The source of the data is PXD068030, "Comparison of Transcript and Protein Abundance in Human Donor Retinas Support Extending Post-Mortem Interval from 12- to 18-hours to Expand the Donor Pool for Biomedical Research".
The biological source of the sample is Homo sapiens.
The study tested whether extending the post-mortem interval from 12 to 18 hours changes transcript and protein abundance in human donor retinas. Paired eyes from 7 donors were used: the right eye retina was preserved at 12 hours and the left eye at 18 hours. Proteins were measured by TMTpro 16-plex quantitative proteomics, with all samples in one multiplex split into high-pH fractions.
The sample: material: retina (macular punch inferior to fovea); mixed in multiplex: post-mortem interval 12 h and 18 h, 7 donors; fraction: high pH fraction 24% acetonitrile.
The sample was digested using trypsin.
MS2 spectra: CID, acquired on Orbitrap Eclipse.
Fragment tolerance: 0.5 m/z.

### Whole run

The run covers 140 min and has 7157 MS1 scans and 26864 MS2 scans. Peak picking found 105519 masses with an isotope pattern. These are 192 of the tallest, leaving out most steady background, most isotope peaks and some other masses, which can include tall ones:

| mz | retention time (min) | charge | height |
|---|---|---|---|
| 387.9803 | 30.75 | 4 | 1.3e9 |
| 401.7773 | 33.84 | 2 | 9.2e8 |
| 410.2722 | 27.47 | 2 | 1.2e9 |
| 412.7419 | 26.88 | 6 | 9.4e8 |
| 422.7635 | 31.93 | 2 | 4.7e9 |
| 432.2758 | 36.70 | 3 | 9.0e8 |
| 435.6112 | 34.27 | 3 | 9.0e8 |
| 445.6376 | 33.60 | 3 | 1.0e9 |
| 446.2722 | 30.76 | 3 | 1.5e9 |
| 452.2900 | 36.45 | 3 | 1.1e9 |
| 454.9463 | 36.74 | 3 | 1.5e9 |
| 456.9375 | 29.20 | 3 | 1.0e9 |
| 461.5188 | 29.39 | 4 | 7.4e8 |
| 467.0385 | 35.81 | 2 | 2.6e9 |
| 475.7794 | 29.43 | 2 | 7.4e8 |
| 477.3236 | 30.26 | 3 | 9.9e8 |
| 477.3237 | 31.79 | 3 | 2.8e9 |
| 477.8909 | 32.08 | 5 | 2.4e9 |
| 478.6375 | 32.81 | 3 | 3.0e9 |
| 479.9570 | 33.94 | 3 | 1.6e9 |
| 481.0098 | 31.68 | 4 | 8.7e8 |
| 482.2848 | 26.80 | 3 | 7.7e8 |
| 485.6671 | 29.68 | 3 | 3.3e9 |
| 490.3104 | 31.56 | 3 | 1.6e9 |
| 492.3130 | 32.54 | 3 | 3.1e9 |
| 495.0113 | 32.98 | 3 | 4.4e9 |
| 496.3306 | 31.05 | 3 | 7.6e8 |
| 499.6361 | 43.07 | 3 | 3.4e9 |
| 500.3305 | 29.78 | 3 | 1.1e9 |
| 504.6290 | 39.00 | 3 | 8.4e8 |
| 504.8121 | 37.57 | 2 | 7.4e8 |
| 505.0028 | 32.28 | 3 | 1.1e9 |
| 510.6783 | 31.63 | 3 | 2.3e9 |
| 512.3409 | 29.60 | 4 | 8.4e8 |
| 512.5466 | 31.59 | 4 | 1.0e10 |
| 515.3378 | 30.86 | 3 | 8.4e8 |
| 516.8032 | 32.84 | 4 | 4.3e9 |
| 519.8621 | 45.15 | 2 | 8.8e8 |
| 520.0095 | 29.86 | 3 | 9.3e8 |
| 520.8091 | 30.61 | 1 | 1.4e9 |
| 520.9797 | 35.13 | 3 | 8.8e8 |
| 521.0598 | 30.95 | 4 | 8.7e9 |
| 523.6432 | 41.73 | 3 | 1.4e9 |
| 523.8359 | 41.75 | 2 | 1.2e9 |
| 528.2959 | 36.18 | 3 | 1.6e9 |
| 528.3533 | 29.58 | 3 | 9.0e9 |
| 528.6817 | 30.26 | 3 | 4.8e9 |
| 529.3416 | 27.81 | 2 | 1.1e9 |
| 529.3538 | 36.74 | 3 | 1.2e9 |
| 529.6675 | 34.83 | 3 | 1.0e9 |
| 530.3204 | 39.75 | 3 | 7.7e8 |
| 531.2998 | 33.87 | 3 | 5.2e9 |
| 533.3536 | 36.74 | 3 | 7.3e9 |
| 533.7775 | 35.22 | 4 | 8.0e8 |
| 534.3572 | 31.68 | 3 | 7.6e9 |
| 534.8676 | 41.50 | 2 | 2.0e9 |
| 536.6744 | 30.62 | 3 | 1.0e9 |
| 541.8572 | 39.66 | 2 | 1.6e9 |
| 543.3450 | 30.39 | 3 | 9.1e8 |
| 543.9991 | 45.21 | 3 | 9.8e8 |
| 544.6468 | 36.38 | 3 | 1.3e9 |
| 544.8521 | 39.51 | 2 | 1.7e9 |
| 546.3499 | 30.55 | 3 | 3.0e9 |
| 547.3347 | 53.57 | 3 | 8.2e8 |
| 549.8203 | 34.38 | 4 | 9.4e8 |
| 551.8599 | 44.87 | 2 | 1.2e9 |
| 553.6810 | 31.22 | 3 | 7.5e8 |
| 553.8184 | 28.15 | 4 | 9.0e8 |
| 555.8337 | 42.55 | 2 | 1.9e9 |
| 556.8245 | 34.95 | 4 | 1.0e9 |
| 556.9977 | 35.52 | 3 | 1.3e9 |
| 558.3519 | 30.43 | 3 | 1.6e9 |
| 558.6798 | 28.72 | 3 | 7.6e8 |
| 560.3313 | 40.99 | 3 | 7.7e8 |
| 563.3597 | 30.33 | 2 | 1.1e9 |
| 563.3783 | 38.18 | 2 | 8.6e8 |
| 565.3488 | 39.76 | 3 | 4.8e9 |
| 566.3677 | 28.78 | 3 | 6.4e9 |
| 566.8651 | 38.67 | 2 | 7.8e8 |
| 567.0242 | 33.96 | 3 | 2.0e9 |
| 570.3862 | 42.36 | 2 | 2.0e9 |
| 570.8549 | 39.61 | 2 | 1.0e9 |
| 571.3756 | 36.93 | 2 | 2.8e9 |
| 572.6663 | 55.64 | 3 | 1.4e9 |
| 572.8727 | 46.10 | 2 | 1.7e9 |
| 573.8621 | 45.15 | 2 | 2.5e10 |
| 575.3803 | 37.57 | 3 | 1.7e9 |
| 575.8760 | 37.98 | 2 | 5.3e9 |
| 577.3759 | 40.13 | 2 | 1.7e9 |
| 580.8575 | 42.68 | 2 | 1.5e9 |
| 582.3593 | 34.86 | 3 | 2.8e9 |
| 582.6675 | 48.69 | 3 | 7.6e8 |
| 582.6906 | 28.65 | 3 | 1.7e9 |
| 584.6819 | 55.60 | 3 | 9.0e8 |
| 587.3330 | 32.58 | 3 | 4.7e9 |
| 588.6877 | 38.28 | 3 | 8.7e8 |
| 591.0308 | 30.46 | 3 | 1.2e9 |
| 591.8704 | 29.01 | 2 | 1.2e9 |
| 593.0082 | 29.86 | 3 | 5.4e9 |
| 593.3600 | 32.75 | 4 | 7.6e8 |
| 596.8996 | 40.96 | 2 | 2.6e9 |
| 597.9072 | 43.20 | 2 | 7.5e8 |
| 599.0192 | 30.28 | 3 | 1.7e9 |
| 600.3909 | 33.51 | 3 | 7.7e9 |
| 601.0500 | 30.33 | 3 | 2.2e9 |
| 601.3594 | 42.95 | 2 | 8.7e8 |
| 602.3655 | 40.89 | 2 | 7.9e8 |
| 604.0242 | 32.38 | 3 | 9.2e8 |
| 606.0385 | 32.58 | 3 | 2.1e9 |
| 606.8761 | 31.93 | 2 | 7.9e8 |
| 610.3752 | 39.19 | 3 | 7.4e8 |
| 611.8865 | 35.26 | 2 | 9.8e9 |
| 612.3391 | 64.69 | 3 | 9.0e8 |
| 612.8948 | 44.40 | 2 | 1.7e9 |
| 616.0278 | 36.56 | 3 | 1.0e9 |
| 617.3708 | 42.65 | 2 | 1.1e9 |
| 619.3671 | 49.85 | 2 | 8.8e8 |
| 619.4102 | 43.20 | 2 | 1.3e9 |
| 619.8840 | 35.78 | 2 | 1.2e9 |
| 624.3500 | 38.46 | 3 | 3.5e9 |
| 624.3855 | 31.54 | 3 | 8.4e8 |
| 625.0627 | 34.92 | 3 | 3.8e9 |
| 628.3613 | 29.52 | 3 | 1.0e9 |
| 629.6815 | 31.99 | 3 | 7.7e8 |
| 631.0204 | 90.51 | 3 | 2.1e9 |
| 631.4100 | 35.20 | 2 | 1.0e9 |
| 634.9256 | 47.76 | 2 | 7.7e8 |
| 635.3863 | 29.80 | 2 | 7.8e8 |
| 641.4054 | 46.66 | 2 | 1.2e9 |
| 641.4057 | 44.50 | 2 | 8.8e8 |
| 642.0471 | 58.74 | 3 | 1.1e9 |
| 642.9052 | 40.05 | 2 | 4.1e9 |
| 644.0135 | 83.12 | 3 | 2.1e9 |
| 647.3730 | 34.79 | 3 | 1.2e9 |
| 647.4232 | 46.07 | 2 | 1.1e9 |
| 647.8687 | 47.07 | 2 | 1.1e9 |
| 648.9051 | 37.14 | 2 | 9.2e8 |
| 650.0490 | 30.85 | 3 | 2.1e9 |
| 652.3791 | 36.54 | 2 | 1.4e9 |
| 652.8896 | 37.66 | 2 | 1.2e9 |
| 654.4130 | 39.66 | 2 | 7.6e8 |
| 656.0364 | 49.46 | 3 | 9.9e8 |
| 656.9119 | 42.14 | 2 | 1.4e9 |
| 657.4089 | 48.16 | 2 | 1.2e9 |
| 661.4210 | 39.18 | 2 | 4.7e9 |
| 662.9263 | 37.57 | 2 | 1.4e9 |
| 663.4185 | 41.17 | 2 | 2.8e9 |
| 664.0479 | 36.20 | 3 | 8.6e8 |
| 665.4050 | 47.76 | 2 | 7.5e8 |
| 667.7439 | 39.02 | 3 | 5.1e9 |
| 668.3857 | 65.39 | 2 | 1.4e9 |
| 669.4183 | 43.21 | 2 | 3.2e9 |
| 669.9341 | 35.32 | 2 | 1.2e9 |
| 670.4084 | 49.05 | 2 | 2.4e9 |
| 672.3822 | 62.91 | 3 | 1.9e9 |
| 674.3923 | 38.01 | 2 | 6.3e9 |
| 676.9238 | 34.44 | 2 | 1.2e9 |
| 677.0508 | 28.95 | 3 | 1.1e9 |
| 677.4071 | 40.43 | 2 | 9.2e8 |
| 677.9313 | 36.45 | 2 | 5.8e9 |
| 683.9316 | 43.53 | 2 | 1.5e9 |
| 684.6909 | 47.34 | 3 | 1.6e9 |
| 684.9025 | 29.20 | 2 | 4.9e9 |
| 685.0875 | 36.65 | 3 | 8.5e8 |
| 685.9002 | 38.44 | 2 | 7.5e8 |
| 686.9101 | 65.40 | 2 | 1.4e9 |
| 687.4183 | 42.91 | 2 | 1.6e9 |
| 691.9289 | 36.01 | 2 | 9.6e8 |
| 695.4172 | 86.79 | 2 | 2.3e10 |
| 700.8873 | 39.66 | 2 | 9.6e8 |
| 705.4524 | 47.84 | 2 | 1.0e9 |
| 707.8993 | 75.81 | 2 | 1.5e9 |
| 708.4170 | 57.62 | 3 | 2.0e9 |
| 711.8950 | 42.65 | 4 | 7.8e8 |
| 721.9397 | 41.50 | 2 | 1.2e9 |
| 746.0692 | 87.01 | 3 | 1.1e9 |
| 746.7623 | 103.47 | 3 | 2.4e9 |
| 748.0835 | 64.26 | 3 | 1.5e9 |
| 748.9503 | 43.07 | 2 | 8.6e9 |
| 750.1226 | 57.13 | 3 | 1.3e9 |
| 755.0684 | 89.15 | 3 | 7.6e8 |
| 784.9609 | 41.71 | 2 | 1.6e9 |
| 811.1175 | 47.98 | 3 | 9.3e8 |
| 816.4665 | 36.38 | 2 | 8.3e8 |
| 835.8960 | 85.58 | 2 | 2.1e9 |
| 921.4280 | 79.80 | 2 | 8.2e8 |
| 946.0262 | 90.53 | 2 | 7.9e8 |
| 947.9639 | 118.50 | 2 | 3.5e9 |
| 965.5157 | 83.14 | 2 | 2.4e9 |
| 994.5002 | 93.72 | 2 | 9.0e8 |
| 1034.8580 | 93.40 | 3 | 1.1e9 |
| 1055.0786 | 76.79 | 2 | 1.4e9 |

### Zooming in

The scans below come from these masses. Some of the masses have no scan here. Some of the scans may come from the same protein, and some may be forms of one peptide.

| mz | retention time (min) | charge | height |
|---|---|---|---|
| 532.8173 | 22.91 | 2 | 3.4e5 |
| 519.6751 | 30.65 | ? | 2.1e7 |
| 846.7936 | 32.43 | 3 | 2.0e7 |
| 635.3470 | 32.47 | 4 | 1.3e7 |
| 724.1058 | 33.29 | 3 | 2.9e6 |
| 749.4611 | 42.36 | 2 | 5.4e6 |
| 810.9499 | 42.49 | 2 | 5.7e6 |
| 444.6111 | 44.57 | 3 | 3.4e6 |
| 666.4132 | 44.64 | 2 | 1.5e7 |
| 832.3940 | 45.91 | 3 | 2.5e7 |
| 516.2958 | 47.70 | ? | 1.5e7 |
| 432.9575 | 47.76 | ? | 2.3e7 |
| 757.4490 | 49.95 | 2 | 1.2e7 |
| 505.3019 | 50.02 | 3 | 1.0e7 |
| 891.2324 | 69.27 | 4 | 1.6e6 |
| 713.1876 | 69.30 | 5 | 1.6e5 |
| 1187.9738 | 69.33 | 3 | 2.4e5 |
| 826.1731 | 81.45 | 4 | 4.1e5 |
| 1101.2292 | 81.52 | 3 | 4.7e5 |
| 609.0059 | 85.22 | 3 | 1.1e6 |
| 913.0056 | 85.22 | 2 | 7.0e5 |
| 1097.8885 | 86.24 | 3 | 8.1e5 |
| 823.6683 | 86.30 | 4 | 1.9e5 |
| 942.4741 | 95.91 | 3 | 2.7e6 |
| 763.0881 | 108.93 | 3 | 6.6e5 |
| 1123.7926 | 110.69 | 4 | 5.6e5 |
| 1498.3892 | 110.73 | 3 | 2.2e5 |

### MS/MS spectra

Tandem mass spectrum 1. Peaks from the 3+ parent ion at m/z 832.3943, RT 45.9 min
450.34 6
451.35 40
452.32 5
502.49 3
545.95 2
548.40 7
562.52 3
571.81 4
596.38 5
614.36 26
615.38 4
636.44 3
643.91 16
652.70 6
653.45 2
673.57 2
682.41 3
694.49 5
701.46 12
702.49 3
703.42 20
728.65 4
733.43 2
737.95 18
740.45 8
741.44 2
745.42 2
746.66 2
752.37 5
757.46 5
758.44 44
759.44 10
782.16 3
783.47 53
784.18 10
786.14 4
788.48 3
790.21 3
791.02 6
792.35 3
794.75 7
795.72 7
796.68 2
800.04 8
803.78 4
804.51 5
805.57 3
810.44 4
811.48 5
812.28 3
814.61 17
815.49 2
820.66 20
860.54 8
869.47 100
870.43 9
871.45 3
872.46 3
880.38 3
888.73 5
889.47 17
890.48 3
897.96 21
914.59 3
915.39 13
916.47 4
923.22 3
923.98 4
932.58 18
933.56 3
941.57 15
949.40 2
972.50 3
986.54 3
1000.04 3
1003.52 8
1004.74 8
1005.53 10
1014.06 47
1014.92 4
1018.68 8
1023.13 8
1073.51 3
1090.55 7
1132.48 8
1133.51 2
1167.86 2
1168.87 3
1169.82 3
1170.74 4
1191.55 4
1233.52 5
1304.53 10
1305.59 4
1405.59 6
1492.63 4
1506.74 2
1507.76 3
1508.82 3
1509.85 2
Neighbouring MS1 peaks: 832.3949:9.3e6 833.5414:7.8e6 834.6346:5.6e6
Peak identities: [(451.35, "y1+"), (452.32, "y1+ M+1"), (614.36, "y2+"), (615.38, "y2+ M+1"), (643.91, "b10-H2O++"), (682.41, "y10++"), (701.46, "y3+"), (702.49, "y3+ M+1"), (703.42, "b11++"), (737.95, "b12-H2O++"), (740.45, "y4-H2O+"), (752.37, "b5+"), (758.44, "y4+"), (759.44, "y4+ M+1"), (869.47, "b14++"), (889.47, "y5+"), (890.48, "y5+ M+1"), (897.96, "b15++"), (915.39, "b6+"), (916.47, "b6+ M+1"), (932.58, "b16-H2O++"), (941.57, "b16++"), (972.50, "b7+"), (1003.52, "y6+"), (1014.06, "b17-H2O++"), (1023.13, "b17++"), (1073.51, "y7-NH3+"), (1090.55, "y7+"), (1132.48, "b8+"), (1133.51, "b8+ M+1"), (1191.55, "y8+"), (1233.52, "b9+"), (1304.53, "b10+"), (1305.59, "b10+ M+1"), (1405.59, "b11+"), (1492.63, "b12+")]
Assignment: [TMTpro]-SDSGTYGC[Carbamidomethyl]TATSNMGSYK[TMTpro]
Chance of being right: 99%
From: Cell adhesion molecule 3 (CADM3, Q8N126)

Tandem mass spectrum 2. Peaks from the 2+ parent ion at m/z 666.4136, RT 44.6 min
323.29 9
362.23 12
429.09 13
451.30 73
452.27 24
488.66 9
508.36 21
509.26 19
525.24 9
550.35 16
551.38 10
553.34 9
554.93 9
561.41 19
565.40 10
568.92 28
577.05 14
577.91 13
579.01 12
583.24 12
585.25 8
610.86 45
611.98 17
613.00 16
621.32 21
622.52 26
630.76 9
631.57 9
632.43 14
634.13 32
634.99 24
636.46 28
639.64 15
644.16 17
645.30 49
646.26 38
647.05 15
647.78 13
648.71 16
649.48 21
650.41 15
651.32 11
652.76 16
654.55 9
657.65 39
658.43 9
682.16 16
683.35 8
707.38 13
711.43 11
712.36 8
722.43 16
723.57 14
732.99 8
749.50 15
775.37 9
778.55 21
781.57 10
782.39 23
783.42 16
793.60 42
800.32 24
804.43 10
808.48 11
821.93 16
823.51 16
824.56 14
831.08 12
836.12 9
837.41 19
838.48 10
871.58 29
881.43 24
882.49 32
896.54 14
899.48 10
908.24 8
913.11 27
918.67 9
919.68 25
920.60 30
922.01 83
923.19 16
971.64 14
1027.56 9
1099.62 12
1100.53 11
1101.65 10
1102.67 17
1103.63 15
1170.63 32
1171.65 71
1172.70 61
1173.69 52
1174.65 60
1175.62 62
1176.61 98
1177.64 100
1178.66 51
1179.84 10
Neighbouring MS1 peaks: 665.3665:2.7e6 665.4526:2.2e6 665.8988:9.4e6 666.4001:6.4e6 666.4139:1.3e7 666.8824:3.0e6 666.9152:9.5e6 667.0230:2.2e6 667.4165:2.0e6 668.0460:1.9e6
Peak identities: [(362.23, "b1+"), (451.30, "y1+"), (452.27, "y1+ M+1"), (550.35, "y2+"), (621.32, "y3+"), (657.65, "parent-H2O++"), (711.43, "b4+"), (722.43, "y4+"), (782.39, "b5+"), (823.51, "y5+"), (881.43, "b6+")]
Assignment: [TMTpro]-GFTTAVK[TMTpro]
Chance of being right: 90%
From: 1-acyl-sn-glycerol-3-phosphate acyltransferase gamma (AGPAT3, Q9NRZ7)

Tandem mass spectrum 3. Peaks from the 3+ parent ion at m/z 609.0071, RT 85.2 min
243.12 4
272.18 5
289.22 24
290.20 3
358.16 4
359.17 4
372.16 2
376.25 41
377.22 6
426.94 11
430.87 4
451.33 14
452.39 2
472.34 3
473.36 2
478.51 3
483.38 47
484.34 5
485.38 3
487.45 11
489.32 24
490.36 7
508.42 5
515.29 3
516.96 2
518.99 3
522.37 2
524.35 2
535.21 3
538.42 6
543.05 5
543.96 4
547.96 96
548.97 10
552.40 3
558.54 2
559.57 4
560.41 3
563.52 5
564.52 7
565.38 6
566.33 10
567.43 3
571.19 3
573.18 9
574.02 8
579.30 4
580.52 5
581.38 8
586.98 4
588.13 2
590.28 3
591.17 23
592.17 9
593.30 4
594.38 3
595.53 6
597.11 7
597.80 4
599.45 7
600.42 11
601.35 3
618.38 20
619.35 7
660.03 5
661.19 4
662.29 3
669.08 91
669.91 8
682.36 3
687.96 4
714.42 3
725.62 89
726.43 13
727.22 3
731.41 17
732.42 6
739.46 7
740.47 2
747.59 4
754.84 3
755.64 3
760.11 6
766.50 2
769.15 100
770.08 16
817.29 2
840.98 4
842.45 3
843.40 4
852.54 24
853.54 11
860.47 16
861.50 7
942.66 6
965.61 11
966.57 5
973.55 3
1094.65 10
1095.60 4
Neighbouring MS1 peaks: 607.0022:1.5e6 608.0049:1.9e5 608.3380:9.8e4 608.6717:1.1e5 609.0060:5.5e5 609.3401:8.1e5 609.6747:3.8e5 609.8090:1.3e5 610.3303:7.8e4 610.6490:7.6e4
Peak identities: [(272.18, "y2-NH3+"), (289.22, "y2+"), (376.25, "y3+"), (377.22, "y3+ M+1"), (426.94, "b5++"), (472.34, "y4-NH3+"), (483.38, "b6++"), (487.45, "y8++"), (489.32, "y4+"), (490.36, "y4+ M+1"), (547.96, "b7++"), (581.38, "b2+"), (600.42, "y5-H2O+"), (618.38, "y5+"), (619.35, "y5+ M+1"), (669.08, "b9++"), (682.36, "b3+"), (725.62, "b10++"), (731.41, "y6+"), (732.42, "y6+ M+1"), (739.46, "b4+"), (740.47, "b4+ M+1"), (769.15, "b11++"), (852.54, "b5+"), (853.54, "b5+ M+1"), (860.47, "y7+"), (861.50, "y7+ M+1"), (965.61, "b6+"), (966.57, "b6+ M+1"), (973.55, "y8+"), (1094.65, "b7+"), (1095.60, "b7+ M+1")]
Assignment: [TMTpro]-FETGLIELELSNR
Chance of being right: 99%
From: Bridge-like lipid transfer protein family member 1 (BLTP1, Q2LD37)

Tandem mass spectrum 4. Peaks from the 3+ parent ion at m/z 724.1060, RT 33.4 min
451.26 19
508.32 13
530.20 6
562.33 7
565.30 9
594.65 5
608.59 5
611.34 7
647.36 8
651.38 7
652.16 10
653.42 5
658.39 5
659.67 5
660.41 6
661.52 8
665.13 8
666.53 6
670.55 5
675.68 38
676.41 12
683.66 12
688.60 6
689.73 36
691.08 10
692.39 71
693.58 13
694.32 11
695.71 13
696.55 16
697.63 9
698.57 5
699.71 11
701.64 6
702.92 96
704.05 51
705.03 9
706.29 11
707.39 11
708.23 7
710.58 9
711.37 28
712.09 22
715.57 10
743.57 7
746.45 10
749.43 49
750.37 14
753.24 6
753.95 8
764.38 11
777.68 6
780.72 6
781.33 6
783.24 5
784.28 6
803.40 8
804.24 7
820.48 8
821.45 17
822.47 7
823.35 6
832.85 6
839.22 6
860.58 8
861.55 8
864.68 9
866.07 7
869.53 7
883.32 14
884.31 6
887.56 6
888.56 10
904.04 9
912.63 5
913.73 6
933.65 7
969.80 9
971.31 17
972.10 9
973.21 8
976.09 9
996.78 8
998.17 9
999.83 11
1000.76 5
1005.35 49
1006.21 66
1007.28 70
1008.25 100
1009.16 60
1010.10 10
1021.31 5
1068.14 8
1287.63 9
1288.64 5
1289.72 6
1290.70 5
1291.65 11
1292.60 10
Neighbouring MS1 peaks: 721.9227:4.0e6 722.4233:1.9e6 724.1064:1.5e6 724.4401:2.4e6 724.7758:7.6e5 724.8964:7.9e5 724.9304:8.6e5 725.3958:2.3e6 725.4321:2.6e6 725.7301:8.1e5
Peak identities: [(451.26, "y1+"), (508.32, "y2+"), (565.30, "y3+"), (647.36, "b4-H2O+"), (675.68, "y8++"), (676.41, "b8++"), (711.37, "b9++"), (746.45, "b5-H2O+"), (749.43, "y5+"), (750.37, "y5+ M+1"), (753.95, "y10++"), (764.38, "b5+"), (820.48, "y6+"), (821.45, "b6+"), (822.47, "b6+ M+1"), (860.58, "b13++"), (883.32, "y13++")]
Assignment: [TMTpro]-TSATVGPK[TMTpro]APSGGK[TMTpro]
Chance of being right: 99%
From: Histone H2AX (H2AX, P16104)

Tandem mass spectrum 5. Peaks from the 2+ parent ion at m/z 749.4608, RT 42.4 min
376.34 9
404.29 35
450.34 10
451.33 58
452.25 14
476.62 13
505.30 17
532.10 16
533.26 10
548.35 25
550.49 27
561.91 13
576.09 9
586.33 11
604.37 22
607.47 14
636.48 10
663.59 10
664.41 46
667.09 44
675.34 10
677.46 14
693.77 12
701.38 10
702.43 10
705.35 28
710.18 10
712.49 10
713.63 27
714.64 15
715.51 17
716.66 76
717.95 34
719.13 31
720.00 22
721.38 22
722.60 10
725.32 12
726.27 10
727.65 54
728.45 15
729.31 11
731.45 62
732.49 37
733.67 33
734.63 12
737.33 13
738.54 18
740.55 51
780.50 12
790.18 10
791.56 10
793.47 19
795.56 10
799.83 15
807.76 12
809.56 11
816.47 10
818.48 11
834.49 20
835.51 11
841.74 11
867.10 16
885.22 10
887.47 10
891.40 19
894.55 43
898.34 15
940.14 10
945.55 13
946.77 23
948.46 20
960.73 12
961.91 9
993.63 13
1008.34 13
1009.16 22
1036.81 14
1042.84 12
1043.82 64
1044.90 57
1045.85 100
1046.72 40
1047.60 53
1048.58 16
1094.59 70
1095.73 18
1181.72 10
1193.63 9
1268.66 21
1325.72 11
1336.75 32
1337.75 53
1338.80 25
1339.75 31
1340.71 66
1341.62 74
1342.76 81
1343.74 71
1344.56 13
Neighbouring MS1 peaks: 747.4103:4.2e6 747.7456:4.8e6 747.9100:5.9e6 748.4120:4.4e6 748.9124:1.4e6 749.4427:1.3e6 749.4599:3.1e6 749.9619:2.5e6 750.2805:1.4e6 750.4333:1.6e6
Peak identities: [(376.34, "a1+"), (404.29, "b1+"), (451.33, "y1+"), (452.25, "y1+ M+1"), (505.30, "b2+"), (550.49, "y2+"), (586.33, "b3-H2O+"), (604.37, "b3+"), (607.47, "y3+"), (664.41, "y4+"), (705.35, "b4+"), (740.55, "parent-H2O++"), (793.47, "y5+"), (816.47, "b5-H2O+"), (834.49, "b5+"), (835.51, "b5+ M+1"), (894.55, "y6+"), (948.46, "b7+"), (993.63, "y7+"), (1047.60, "b8+"), (1048.58, "b8+ M+1"), (1094.59, "y8+"), (1095.73, "y8+ M+1")]
Assignment: [TMTpro]-VTVTEGGVK[TMTpro]
Chance of being right: 99%
From: RNA 2'-O-methyltransferase FBLL1 (FBLL1, A6NHQ2)

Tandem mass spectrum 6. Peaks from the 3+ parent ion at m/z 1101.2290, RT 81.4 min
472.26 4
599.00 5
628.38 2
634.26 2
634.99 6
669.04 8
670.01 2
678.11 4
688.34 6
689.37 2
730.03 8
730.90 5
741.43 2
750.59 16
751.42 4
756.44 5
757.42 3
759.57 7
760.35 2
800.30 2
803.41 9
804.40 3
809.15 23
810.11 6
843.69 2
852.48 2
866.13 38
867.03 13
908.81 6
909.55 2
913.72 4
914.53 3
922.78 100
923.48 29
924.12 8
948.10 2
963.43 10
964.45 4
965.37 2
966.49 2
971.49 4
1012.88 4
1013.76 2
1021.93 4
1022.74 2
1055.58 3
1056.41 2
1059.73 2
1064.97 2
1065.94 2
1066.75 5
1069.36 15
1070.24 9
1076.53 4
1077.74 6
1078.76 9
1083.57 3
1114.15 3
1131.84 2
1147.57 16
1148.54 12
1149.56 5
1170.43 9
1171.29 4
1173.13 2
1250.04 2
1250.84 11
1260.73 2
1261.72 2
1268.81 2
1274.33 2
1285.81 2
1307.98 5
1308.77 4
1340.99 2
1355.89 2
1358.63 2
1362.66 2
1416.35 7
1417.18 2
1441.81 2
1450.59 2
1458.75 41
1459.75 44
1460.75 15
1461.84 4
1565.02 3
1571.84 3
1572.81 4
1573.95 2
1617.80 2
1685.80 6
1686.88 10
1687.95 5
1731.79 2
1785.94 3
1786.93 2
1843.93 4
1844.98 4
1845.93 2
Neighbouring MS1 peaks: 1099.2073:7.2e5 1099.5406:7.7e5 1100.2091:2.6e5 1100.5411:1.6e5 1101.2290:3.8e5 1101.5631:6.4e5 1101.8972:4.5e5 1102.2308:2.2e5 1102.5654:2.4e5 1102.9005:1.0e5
Peak identities: [(472.26, "y4+"), (628.38, "b3+"), (669.04, "b10-H2O++"), (688.34, "y6+"), (689.37, "y6+ M+1"), (730.03, "y13++"), (750.59, "b11-H2O++"), (756.44, "b4+"), (757.42, "b4+ M+1"), (803.41, "y7+"), (804.40, "y7+ M+1"), (809.15, "b12++"), (866.13, "b13++"), (922.78, "b14++"), (963.43, "y8+"), (964.45, "y8+ M+1"), (966.49, "b6+"), (1069.36, "b17-H2O++"), (1076.53, "y9+"), (1147.57, "y10+"), (1148.54, "y10+ M+1"), (1170.43, "b19++"), (1260.73, "y11+"), (1458.75, "y13+"), (1571.84, "y14+"), (1685.80, "y15+"), (1843.93, "b14+"), (1844.98, "b14+ M+1")]
Assignment: [TMTpro]-ADHQPLTEASYVNLPTIALC[Carbamidomethyl]N[Deamidated]TDSPLR
Chance of being right: 98%
From: Small ribosomal subunit protein uS2B (RPSA2, A0A8I5KQE6) (or a close relative)

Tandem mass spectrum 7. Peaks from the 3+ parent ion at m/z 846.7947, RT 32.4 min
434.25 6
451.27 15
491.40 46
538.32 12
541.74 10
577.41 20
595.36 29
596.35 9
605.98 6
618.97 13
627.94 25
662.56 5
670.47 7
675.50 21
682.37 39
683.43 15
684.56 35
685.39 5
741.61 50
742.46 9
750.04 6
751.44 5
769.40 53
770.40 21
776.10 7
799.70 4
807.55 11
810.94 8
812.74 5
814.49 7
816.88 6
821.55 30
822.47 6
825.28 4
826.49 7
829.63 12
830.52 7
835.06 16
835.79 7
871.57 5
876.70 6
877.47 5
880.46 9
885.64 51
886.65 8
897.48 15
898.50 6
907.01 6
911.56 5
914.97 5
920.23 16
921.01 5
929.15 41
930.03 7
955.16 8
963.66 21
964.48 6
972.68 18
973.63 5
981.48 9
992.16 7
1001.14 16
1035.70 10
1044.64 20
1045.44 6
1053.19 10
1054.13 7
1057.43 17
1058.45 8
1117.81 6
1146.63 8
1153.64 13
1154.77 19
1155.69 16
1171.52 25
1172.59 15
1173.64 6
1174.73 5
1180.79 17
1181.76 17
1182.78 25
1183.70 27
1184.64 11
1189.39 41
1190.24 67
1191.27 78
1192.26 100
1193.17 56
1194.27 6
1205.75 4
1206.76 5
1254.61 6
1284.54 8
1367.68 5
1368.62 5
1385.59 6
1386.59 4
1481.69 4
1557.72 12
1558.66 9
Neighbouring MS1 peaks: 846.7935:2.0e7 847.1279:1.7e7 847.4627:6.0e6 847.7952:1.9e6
Peak identities: [(451.27, "y1+"), (491.40, "b3++"), (538.32, "y2+"), (541.74, "b4++"), (595.36, "y3+"), (596.35, "y3+ M+1"), (627.94, "b6++"), (675.50, "b7-H2O++"), (682.37, "y4+"), (683.43, "y4+ M+1"), (684.56, "b7++"), (741.61, "b8++"), (751.44, "y5-H2O+"), (769.40, "y5+"), (770.40, "y5+ M+1"), (821.55, "b9++"), (880.46, "y6-NH3+"), (885.64, "b10++"), (897.48, "y6+"), (898.50, "y6+ M+1"), (920.23, "b11-H2O++"), (929.15, "b11++"), (963.66, "b12-H2O++ or b3-H2O+"), (972.68, "b12++"), (981.48, "b3+"), (1001.14, "b13++"), (1035.70, "b14-H2O++"), (1053.19, "y14++"), (1057.43, "y7+"), (1058.45, "y7+ M+1"), (1153.64, "b5+"), (1171.52, "y8+"), (1172.59, "y8+ M+1"), (1254.61, "b6+"), (1284.54, "y9+"), (1385.59, "y10+"), (1386.59, "y10+ M+1"), (1481.69, "b8+"), (1557.72, "y12+"), (1558.66, "y12+ M+1")]
Assignment: [TMTpro]-EK[TMTpro]DTATLNC[Carbamidomethyl]QSSGSK[TMTpro]
Chance of being right: 99%
From: Cell adhesion molecule 3 (CADM3, Q8N126)

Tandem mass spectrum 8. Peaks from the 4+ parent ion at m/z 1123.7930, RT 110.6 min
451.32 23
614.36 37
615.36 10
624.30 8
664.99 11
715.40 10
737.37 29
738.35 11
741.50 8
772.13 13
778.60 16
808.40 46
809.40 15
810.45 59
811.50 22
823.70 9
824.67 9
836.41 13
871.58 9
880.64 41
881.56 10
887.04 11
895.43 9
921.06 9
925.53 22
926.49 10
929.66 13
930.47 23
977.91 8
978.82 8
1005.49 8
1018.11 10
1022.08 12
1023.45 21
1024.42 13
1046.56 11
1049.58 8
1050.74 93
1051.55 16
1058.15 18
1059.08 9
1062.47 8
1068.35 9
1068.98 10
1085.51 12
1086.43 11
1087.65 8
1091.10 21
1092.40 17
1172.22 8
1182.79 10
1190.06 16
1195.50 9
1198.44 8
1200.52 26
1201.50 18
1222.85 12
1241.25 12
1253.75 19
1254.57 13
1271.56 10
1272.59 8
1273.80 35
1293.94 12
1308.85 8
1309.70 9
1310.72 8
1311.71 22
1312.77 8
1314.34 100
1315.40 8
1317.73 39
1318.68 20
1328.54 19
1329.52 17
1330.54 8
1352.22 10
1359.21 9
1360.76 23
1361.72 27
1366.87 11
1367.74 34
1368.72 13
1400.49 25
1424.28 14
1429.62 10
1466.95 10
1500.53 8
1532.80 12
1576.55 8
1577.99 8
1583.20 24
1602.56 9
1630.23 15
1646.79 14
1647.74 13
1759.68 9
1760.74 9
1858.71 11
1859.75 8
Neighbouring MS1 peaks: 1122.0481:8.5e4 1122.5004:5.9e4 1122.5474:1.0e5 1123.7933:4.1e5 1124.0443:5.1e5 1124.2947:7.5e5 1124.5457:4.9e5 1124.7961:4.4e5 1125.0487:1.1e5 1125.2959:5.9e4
Peak identities: [(451.32, "y1+"), (614.36, "y2+"), (615.36, "y2+ M+1"), (624.30, "b3+"), (664.99, "y9++"), (715.40, "y10++"), (737.37, "b4+"), (738.35, "b4+ M+1"), (808.40, "b5+"), (809.40, "b5+ M+1"), (810.45, "y4+"), (811.50, "y4+ M+1"), (836.41, "y12++"), (880.64, "b14++"), (887.04, "y13++"), (895.43, "b6+"), (925.53, "y5+"), (926.49, "y5+ M+1"), (1005.49, "b7-H2O+"), (1018.11, "y15++"), (1023.45, "b7+"), (1024.42, "b7+ M+1"), (1058.15, "b17++"), (1062.47, "b8-H2O+"), (1085.51, "y6+"), (1172.22, "b19++"), (1190.06, "y18++"), (1195.50, "b9+"), (1200.52, "y7+"), (1201.50, "y7+ M+1"), (1253.75, "y19++"), (1271.56, "y8+"), (1272.59, "y8+ M+1"), (1308.85, "y20-H2O++"), (1317.73, "y20++"), (1328.54, "y9+"), (1329.52, "y9+ M+1"), (1360.76, "b22++"), (1429.62, "y10+"), (1583.20, "b26++"), (1646.79, "b13+ or b28++")]
Assignment: [TMTpro]-DGFIASQGDGSC[Carbamidomethyl]FIVQQDLDYVTELTGADC[Carbamidomethyl]DPVYK[TMTpro]
Chance of being right: 99%
From: Proteasomal ATPase-associated factor 1 (PAAF1, Q9BRP4)

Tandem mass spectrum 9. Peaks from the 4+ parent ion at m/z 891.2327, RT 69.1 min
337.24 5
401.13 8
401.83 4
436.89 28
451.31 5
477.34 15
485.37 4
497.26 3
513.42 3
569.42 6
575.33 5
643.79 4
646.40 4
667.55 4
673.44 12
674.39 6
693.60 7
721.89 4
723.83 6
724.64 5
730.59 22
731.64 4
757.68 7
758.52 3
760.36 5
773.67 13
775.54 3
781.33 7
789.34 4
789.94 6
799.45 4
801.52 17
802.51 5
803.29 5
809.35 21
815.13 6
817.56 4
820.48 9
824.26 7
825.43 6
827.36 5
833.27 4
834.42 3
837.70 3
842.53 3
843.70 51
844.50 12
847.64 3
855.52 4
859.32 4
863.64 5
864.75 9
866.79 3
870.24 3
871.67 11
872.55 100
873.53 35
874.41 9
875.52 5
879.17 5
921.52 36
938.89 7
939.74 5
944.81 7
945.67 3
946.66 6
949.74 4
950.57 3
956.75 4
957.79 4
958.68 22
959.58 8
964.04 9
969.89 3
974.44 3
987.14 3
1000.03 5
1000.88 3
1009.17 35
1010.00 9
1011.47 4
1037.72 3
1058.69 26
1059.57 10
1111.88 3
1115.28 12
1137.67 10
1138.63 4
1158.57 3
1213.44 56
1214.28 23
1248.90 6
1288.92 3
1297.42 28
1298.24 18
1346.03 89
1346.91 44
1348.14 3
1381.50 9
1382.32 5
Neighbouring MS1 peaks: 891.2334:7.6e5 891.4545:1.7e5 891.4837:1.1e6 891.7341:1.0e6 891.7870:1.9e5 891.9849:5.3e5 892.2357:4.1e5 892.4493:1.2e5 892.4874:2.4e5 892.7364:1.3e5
Peak identities: [(436.89, "b6++"), (477.34, "b2+"), (497.26, "y5+"), (673.44, "b4+"), (674.39, "b4+ M+1"), (730.59, "y14++"), (773.67, "b13++"), (799.45, "y7-NH3+"), (801.52, "b5+"), (802.51, "b5+ M+1"), (809.35, "y23+++"), (843.70, "y16++"), (855.52, "b6-NH3+"), (872.55, "b6+"), (873.53, "b6+ M+1"), (921.52, "y27+++"), (958.68, "y18++"), (964.04, "y28+++"), (1009.17, "y19++"), (1058.69, "y20++"), (1059.57, "y10+"), (1115.28, "y21++"), (1137.67, "b9+"), (1138.63, "b9+ M+1"), (1213.44, "y23++"), (1297.42, "y25++"), (1346.03, "y26++"), (1381.50, "y27++")]
Assignment: [TMTpro]-TAPVQAPPAPVIVTETPEPAMTSGVYRPPGAR
Chance of being right: 99%
From: Protein CDV3 homolog (CDV3, Q9UKY7)

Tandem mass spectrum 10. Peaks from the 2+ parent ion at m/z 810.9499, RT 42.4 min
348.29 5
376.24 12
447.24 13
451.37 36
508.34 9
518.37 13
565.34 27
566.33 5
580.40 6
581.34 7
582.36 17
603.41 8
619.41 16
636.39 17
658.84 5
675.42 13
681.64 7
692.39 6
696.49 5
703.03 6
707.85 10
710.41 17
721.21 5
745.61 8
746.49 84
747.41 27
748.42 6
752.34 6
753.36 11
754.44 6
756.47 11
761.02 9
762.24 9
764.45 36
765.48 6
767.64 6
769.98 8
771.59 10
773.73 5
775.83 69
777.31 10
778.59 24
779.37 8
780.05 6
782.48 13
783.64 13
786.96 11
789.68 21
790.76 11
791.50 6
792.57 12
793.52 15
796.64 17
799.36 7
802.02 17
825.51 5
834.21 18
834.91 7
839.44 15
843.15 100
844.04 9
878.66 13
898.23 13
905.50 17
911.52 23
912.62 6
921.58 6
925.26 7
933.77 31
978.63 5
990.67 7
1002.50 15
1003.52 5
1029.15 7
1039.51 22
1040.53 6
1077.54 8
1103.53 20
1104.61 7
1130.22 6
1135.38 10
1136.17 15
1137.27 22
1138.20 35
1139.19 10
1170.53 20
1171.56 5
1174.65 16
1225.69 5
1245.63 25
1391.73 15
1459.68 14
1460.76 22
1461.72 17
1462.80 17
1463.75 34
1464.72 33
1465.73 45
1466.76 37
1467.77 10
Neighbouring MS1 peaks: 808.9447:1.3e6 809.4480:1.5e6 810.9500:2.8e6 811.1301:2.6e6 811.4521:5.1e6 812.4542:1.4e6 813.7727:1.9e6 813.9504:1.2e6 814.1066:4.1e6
Peak identities: [(348.29, "a1+"), (376.24, "b1+"), (447.24, "b2+"), (451.37, "y1+"), (518.37, "b3+"), (565.34, "y2-NH3+"), (566.33, "y2-NH3+ M+1"), (582.36, "y2+"), (619.41, "b4+"), (692.39, "y3-H2O+"), (710.41, "y3+"), (764.45, "b5-H2O+"), (765.48, "b5-H2O+ M+1"), (782.48, "b5+"), (802.02, "parent-H2O++"), (839.44, "y4+"), (911.52, "b6+"), (912.62, "b6+ M+1"), (1002.50, "y5+"), (1003.52, "y5+ M+1"), (1039.51, "b7+"), (1040.53, "b7+ M+1"), (1103.53, "y6+"), (1104.61, "y6+ M+1"), (1170.53, "b8+"), (1171.56, "b8+ M+1"), (1174.65, "y7+"), (1245.63, "y8+")]
Assignment: [TMTpro]-AAATYEQMK[TMTpro]
Chance of being right: 99%
From: Dehydrogenase/reductase SDR family member 11 (DHRS11, Q6UWP2)

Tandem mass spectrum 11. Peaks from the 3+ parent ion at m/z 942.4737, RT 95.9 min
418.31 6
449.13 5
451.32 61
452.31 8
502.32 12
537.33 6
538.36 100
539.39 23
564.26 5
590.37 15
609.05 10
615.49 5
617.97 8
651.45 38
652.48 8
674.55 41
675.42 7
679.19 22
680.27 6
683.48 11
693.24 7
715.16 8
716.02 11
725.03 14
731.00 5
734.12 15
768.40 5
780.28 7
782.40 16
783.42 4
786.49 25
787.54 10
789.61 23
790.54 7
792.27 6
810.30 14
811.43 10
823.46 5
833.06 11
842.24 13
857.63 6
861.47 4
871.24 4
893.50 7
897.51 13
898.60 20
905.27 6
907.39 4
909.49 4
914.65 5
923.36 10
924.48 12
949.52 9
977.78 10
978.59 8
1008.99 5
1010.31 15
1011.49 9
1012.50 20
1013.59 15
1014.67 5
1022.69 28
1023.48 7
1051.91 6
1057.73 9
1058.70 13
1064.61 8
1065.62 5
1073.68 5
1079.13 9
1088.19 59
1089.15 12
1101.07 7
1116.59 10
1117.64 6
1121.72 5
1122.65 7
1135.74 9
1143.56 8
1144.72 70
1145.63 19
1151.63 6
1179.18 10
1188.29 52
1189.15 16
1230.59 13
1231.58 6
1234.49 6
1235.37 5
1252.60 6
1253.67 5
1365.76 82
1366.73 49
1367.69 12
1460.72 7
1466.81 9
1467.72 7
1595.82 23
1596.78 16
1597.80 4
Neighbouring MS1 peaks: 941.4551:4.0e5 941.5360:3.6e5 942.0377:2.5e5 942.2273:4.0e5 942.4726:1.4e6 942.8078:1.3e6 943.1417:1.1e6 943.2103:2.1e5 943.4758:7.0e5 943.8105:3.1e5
Peak identities: [(418.31, "b1+"), (451.32, "y1+"), (452.31, "y1+ M+1"), (538.36, "y2+"), (539.39, "y2+ M+1"), (590.37, "b3+"), (651.45, "y3+"), (652.48, "y3+ M+1"), (674.55, "b10-H2O++"), (683.48, "b10++"), (725.03, "b11-H2O++"), (731.00, "y10++"), (734.12, "b11++"), (768.40, "b5-H2O+"), (782.40, "y4+"), (783.42, "y4+ M+1"), (786.49, "b5+"), (789.61, "b12-H2O++"), (833.06, "b13-H2O++"), (842.24, "b13++"), (897.51, "y5+"), (898.60, "b14-H2O++"), (907.39, "b14++"), (949.52, "b6+"), (1012.50, "y6+"), (1013.59, "y6+ M+1"), (1022.69, "b16++"), (1064.61, "b7+"), (1065.62, "b7+ M+1"), (1079.13, "b17-H2O++"), (1088.19, "b17++"), (1135.74, "b18-H2O++"), (1143.56, "y7+"), (1144.72, "b18++"), (1151.63, "b8+"), (1179.18, "b19-H2O++"), (1188.29, "b19++"), (1230.59, "y8+"), (1231.58, "y8+ M+1"), (1252.60, "b9+"), (1253.67, "b9+ M+1"), (1365.76, "b10+"), (1366.73, "b10+ M+1"), (1460.72, "y10+"), (1466.81, "b11+"), (1467.72, "b11+ M+1"), (1595.82, "b12+"), (1596.78, "b12+ M+1")]
Assignment: [TMTpro]-LGDPVYDSTITESMDDMLSK[TMTpro]
Chance of being right: 99%
From: Glutathione hydrolase 7 (GGT7, Q9UJ14)

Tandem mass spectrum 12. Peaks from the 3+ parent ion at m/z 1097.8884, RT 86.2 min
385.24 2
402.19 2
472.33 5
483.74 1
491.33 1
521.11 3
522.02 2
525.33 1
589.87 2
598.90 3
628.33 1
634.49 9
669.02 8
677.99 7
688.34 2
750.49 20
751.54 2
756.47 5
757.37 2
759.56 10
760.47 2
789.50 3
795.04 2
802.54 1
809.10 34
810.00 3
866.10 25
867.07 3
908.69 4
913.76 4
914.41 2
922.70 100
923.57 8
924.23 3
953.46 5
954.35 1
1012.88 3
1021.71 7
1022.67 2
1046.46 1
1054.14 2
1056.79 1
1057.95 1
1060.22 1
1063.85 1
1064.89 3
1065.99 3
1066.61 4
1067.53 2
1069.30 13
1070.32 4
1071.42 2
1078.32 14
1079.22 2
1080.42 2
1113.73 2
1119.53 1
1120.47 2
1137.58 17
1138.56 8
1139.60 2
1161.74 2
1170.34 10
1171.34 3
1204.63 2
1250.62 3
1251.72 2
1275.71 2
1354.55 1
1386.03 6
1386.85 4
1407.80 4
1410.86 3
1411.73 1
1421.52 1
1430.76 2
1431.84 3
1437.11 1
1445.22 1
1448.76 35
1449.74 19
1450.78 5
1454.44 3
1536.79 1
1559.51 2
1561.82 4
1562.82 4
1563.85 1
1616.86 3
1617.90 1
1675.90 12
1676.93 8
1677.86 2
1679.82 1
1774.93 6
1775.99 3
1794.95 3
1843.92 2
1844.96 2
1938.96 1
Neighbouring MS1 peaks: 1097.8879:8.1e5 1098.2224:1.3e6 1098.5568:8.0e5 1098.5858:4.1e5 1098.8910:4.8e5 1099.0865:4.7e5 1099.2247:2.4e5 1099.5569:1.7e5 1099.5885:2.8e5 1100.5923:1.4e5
Relative to scan 6, the neutral mass is about 10.02 Da lighter. Recurring here: scan 6's b4+, b12++, b13++, b14++, b19++ and y4+. Shifted by that mass: scan 6's y8+ to 953.46, y9+ to 1066.61, y10+ to 1137.58, y11+ to 1250.62, y13+ to 1448.76.
Peak identities: [(472.33, "y4+"), (598.90, "b8++"), (634.49, "b9++"), (677.99, "b10++"), (750.49, "b11-H2O++"), (756.47, "b4+"), (757.37, "b4+ M+1"), (759.56, "b11++"), (809.10, "b12++"), (866.10, "b13++"), (922.70, "b14++"), (953.46, "y8+"), (954.35, "y8+ M+1"), (1021.71, "b16++"), (1066.61, "y9+"), (1067.53, "y9+ M+1"), (1069.30, "b17-H2O++"), (1078.32, "b17++"), (1120.47, "y10-NH3+"), (1137.58, "y10+"), (1138.56, "y10+ M+1"), (1170.34, "b19++"), (1250.62, "y11+"), (1251.72, "y11+ M+1"), (1410.86, "b23++"), (1430.76, "y13-H2O+"), (1448.76, "y13+"), (1449.74, "y13+ M+1"), (1454.44, "b24++"), (1561.82, "y14+"), (1562.82, "y14+ M+1"), (1616.86, "b12+"), (1617.90, "b12+ M+1"), (1675.90, "y15+"), (1676.93, "y15+ M+1"), (1774.93, "y16+"), (1775.99, "y16+ M+1")]
Assignment: [TMTpro]-ADHQPLTEASYVNLPTIALC[Trioxidation]NTDSPLR
Chance of being right: 90%
From: Small ribosomal subunit protein uS2B (RPSA2, A0A8I5KQE6) (or a close relative)

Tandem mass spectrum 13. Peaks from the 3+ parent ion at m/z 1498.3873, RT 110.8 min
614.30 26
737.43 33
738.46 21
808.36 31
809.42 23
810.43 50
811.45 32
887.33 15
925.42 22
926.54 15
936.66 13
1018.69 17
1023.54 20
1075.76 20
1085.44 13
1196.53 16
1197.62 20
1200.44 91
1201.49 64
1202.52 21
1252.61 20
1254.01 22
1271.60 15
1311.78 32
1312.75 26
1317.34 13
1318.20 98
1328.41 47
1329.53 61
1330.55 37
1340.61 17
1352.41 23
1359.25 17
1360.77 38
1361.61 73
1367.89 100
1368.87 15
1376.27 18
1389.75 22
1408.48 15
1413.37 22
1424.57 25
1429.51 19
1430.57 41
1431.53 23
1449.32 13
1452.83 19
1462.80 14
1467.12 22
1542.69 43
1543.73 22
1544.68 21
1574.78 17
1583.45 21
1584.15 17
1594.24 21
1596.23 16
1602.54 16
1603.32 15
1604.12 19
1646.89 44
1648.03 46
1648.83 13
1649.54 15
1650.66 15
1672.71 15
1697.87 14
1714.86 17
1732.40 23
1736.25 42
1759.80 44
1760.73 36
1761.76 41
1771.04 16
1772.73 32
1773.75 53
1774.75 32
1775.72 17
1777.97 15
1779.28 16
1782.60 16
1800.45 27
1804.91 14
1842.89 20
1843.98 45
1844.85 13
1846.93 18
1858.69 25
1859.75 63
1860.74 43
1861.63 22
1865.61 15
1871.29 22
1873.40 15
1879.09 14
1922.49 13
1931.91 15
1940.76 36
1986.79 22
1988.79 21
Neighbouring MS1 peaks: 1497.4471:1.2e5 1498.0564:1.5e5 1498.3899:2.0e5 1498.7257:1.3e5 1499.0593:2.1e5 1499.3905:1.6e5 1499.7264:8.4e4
Peak identities: [(614.30, "y2+"), (737.43, "b4+"), (808.36, "b5+"), (810.43, "y4+"), (811.45, "y4+ M+1"), (925.42, "y5+"), (926.54, "y5+ M+1"), (936.66, "y14++"), (1023.54, "b7+"), (1085.44, "y6+"), (1200.44, "y7+"), (1201.49, "y7+ M+1"), (1252.61, "b10+"), (1254.01, "y19++"), (1271.60, "y8+"), (1328.41, "y9+"), (1360.77, "b22++"), (1429.51, "y10+"), (1542.69, "y11+"), (1543.73, "y11+ M+1"), (1646.89, "b28++"), (1649.54, "y26++"), (1759.80, "b14+"), (1760.73, "b14+ M+1"), (1772.73, "y13+"), (1842.89, "y30++"), (1858.69, "b15+"), (1986.79, "b16+")]
Assignment: [TMTpro]-DGFIASQGDGSC[Carbamidomethyl]FIVQQDLDYVTELTGADC[Carbamidomethyl]DPVYK[TMTpro] isolated at M+1
Chance of being right: 55%
From: Proteasomal ATPase-associated factor 1 (PAAF1, Q9BRP4), if the peptide is right

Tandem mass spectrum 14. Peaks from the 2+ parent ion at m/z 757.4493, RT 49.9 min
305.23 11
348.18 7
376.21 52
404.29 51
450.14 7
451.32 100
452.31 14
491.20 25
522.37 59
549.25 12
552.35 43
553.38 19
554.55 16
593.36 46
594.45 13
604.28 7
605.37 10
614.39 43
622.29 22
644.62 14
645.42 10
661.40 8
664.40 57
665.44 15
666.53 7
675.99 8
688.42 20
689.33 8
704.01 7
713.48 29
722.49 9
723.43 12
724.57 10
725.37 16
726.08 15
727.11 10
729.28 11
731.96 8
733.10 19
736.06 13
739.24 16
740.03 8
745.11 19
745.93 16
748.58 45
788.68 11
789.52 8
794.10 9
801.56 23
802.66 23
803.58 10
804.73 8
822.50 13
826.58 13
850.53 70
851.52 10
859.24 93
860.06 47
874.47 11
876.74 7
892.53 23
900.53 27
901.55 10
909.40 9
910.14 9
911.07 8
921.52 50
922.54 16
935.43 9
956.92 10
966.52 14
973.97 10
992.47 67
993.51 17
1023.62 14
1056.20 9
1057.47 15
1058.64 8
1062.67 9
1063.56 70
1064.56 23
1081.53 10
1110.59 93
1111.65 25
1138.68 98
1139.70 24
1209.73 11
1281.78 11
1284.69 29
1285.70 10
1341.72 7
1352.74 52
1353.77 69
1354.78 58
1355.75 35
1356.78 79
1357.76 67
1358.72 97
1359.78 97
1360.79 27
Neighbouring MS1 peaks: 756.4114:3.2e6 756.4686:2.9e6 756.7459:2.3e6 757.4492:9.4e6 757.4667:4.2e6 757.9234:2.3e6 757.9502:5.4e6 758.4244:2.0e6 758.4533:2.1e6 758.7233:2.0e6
Peak identities: [(376.21, "a1+"), (404.29, "b1+"), (451.32, "y1+"), (452.31, "y1+ M+1"), (491.20, "b2+"), (522.37, "y2+"), (593.36, "y3+"), (604.28, "b3-H2O+"), (622.29, "b3+"), (664.40, "y4+"), (665.44, "y4+ M+1"), (723.43, "a4+"), (748.58, "parent-H2O++"), (822.50, "a5+"), (850.53, "b5+"), (851.52, "b5+ M+1"), (874.47, "y6-H2O+"), (892.53, "y6+"), (921.52, "b6+"), (922.54, "b6+ M+1"), (992.47, "b7+"), (993.51, "b7+ M+1"), (1023.62, "y7+"), (1063.56, "b8+"), (1064.56, "b8+ M+1"), (1110.59, "y8+"), (1111.65, "y8+ M+1")]
Assignment: [TMTpro]-VSMEVAAAK[TMTpro]
Chance of being right: 99%
From: 1-acyl-sn-glycerol-3-phosphate acyltransferase gamma (AGPAT3, Q9NRZ7)

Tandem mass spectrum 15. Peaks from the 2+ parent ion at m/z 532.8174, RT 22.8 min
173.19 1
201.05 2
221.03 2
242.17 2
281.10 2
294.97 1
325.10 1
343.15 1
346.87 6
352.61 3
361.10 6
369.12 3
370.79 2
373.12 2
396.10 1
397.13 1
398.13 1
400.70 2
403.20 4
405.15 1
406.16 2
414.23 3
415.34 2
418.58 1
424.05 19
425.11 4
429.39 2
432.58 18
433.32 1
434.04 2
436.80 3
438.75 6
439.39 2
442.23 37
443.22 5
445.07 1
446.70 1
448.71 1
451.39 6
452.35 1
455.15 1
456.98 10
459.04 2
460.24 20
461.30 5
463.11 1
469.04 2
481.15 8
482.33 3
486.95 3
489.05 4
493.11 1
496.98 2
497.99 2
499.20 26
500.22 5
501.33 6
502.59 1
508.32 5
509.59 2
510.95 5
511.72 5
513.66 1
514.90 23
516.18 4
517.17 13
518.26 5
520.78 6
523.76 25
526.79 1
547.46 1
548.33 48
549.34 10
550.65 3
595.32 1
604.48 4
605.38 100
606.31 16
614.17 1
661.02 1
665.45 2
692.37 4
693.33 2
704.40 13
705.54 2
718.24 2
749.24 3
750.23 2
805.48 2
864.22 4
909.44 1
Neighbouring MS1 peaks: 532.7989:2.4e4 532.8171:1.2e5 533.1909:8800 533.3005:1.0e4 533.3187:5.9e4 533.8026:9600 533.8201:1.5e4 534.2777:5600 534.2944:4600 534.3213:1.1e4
Peak identities: [(361.10, "b4+"), (403.20, "y5++"), (438.75, "y6++"), (442.23, "b5-H2O+"), (443.22, "b5-H2O+ M+1"), (451.39, "y1+"), (452.35, "y1+ M+1"), (460.24, "b5+"), (461.30, "b5+ M+1"), (499.20, "b6-H2O+"), (500.22, "b6-H2O+ M+1"), (517.17, "b6+"), (518.26, "b6+ M+1"), (523.76, "parent-H2O++"), (548.33, "y2+"), (549.34, "y2+ M+1"), (605.38, "y3+"), (606.31, "y3+ M+1"), (704.40, "y4+"), (705.54, "y4+ M+1")]
Assignment: TSATVGPK[TMTpro]
Chance of being right: 99%
From: Histone H2AX (H2AX, P16104)

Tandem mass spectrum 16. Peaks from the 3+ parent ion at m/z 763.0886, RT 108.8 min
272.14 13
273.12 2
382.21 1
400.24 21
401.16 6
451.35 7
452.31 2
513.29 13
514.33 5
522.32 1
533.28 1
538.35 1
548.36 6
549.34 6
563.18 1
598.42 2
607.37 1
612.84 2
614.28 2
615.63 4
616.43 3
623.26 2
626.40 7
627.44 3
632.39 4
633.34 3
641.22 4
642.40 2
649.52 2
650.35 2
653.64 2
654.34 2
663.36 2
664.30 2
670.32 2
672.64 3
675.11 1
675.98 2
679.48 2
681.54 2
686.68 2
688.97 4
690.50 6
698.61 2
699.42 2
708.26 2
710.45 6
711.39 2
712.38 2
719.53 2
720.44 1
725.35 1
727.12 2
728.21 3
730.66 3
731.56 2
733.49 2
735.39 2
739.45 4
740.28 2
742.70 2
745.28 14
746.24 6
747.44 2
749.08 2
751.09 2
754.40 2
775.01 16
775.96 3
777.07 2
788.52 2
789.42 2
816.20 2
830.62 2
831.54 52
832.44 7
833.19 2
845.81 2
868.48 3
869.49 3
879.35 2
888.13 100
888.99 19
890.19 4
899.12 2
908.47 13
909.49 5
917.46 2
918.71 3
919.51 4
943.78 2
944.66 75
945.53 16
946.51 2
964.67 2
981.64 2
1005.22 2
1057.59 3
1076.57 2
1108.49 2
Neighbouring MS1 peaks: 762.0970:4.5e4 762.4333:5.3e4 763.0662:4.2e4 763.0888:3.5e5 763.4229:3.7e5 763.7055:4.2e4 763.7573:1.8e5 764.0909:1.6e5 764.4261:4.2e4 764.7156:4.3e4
Peak identities: [(272.14, "y2+"), (400.24, "y3+"), (401.16, "y3+ M+1"), (513.29, "y4+"), (514.33, "y4+ M+1"), (626.40, "y5+"), (627.44, "y5+ M+1"), (632.39, "b3+"), (690.50, "y12++"), (739.45, "y6+"), (740.28, "y6+ M+1"), (775.01, "b11++"), (831.54, "b12++"), (868.48, "y7+"), (888.13, "b13++"), (908.47, "b5+"), (909.49, "b5+ M+1"), (944.66, "b14++"), (1076.57, "b7+")]
Assignment: [TMTpro]-DLVEFPADDLELLLQPR
Chance of being right: 90%
From: Dedicator of cytokinesis protein 6 (DOCK6, Q96HP0)

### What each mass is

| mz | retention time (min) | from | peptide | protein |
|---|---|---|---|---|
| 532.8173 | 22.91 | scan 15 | TSATVGPK[TMTpro] | H2AX |
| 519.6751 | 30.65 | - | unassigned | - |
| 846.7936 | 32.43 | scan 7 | [TMTpro]-EK[TMTpro]DTATLNC[Carbamidomethyl]QSSGSK[TMTpro] | CADM3 |
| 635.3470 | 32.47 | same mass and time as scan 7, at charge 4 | [TMTpro]-EK[TMTpro]DTATLNC[Carbamidomethyl]QSSGSK[TMTpro] | CADM3 |
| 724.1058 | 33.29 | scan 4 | [TMTpro]-TSATVGPK[TMTpro]APSGGK[TMTpro] | H2AX |
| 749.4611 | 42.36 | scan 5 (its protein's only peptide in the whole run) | [TMTpro]-VTVTEGGVK[TMTpro] | FBLL1 (rests on one peptide) |
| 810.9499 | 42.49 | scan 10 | [TMTpro]-AAATYEQMK[TMTpro] | DHRS11 |
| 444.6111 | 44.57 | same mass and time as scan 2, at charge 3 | [TMTpro]-GFTTAVK[TMTpro] | AGPAT3 |
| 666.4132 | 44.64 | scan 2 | [TMTpro]-GFTTAVK[TMTpro] | AGPAT3 |
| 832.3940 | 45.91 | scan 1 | [TMTpro]-SDSGTYGC[Carbamidomethyl]TATSNMGSYK[TMTpro] | CADM3 |
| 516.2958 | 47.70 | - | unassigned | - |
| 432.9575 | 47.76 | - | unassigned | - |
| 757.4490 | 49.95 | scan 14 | [TMTpro]-VSMEVAAAK[TMTpro] | AGPAT3 |
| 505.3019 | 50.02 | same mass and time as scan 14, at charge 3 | [TMTpro]-VSMEVAAAK[TMTpro] | AGPAT3 |
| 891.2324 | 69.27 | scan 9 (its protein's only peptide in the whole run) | [TMTpro]-TAPVQAPPAPVIVTETPEPAMTSGVYRPPGAR | CDV3 (rests on one peptide) |
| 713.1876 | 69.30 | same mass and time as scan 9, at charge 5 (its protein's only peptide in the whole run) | [TMTpro]-TAPVQAPPAPVIVTETPEPAMTSGVYRPPGAR | CDV3 (rests on one peptide) |
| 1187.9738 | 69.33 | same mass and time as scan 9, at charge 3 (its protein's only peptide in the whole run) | [TMTpro]-TAPVQAPPAPVIVTETPEPAMTSGVYRPPGAR | CDV3 (rests on one peptide) |
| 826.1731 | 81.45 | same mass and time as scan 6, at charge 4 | [TMTpro]-ADHQPLTEASYVNLPTIALC[Carbamidomethyl]N[Deamidated]TDSPLR | RPSA2 (or a close relative) |
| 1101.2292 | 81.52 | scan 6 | [TMTpro]-ADHQPLTEASYVNLPTIALC[Carbamidomethyl]N[Deamidated]TDSPLR | RPSA2 (or a close relative) |
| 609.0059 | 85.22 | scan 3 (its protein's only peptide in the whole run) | [TMTpro]-FETGLIELELSNR | BLTP1 (rests on one peptide) |
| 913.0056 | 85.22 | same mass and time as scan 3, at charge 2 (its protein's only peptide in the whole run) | [TMTpro]-FETGLIELELSNR | BLTP1 (rests on one peptide) |
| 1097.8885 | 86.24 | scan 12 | [TMTpro]-ADHQPLTEASYVNLPTIALC[Trioxidation]NTDSPLR | RPSA2 (or a close relative) |
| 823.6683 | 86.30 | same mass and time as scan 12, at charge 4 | [TMTpro]-ADHQPLTEASYVNLPTIALC[Trioxidation]NTDSPLR | RPSA2 (or a close relative) |
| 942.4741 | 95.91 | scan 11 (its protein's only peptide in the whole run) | [TMTpro]-LGDPVYDSTITESMDDMLSK[TMTpro] | GGT7 (rests on one peptide) |
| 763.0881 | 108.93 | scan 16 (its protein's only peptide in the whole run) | [TMTpro]-DLVEFPADDLELLLQPR | DOCK6 (rests on one peptide) |
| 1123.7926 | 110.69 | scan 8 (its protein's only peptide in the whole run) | [TMTpro]-DGFIASQGDGSC[Carbamidomethyl]FIVQQDLDYVTELTGADC[Carbamidomethyl]DPVYK[TMTpro] | PAAF1 (rests on one peptide) |
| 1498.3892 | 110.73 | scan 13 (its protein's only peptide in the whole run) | [TMTpro]-DGFIASQGDGSC[Carbamidomethyl]FIVQQDLDYVTELTGADC[Carbamidomethyl]DPVYK[TMTpro] isolated at M+1 (uncertain) | PAAF1, if the peptide is right (rests on one peptide) |

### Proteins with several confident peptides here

- Scans 1 and 7: 2 peptides of Cell adhesion molecule 3 (CADM3, Q8N126). These scans cover residues 144-158 and 292-309 of its 398 residues.
- Scans 2 and 14: 2 peptides of 1-acyl-sn-glycerol-3-phosphate acyltransferase gamma (AGPAT3, Q9NRZ7). These scans cover residues 187-195 and 210-216 of its 376 residues.
- Scans 4 and 15: 2 peptides of Histone H2AX (H2AX, P16104). These scans cover residues 121-134 of its 143 residues.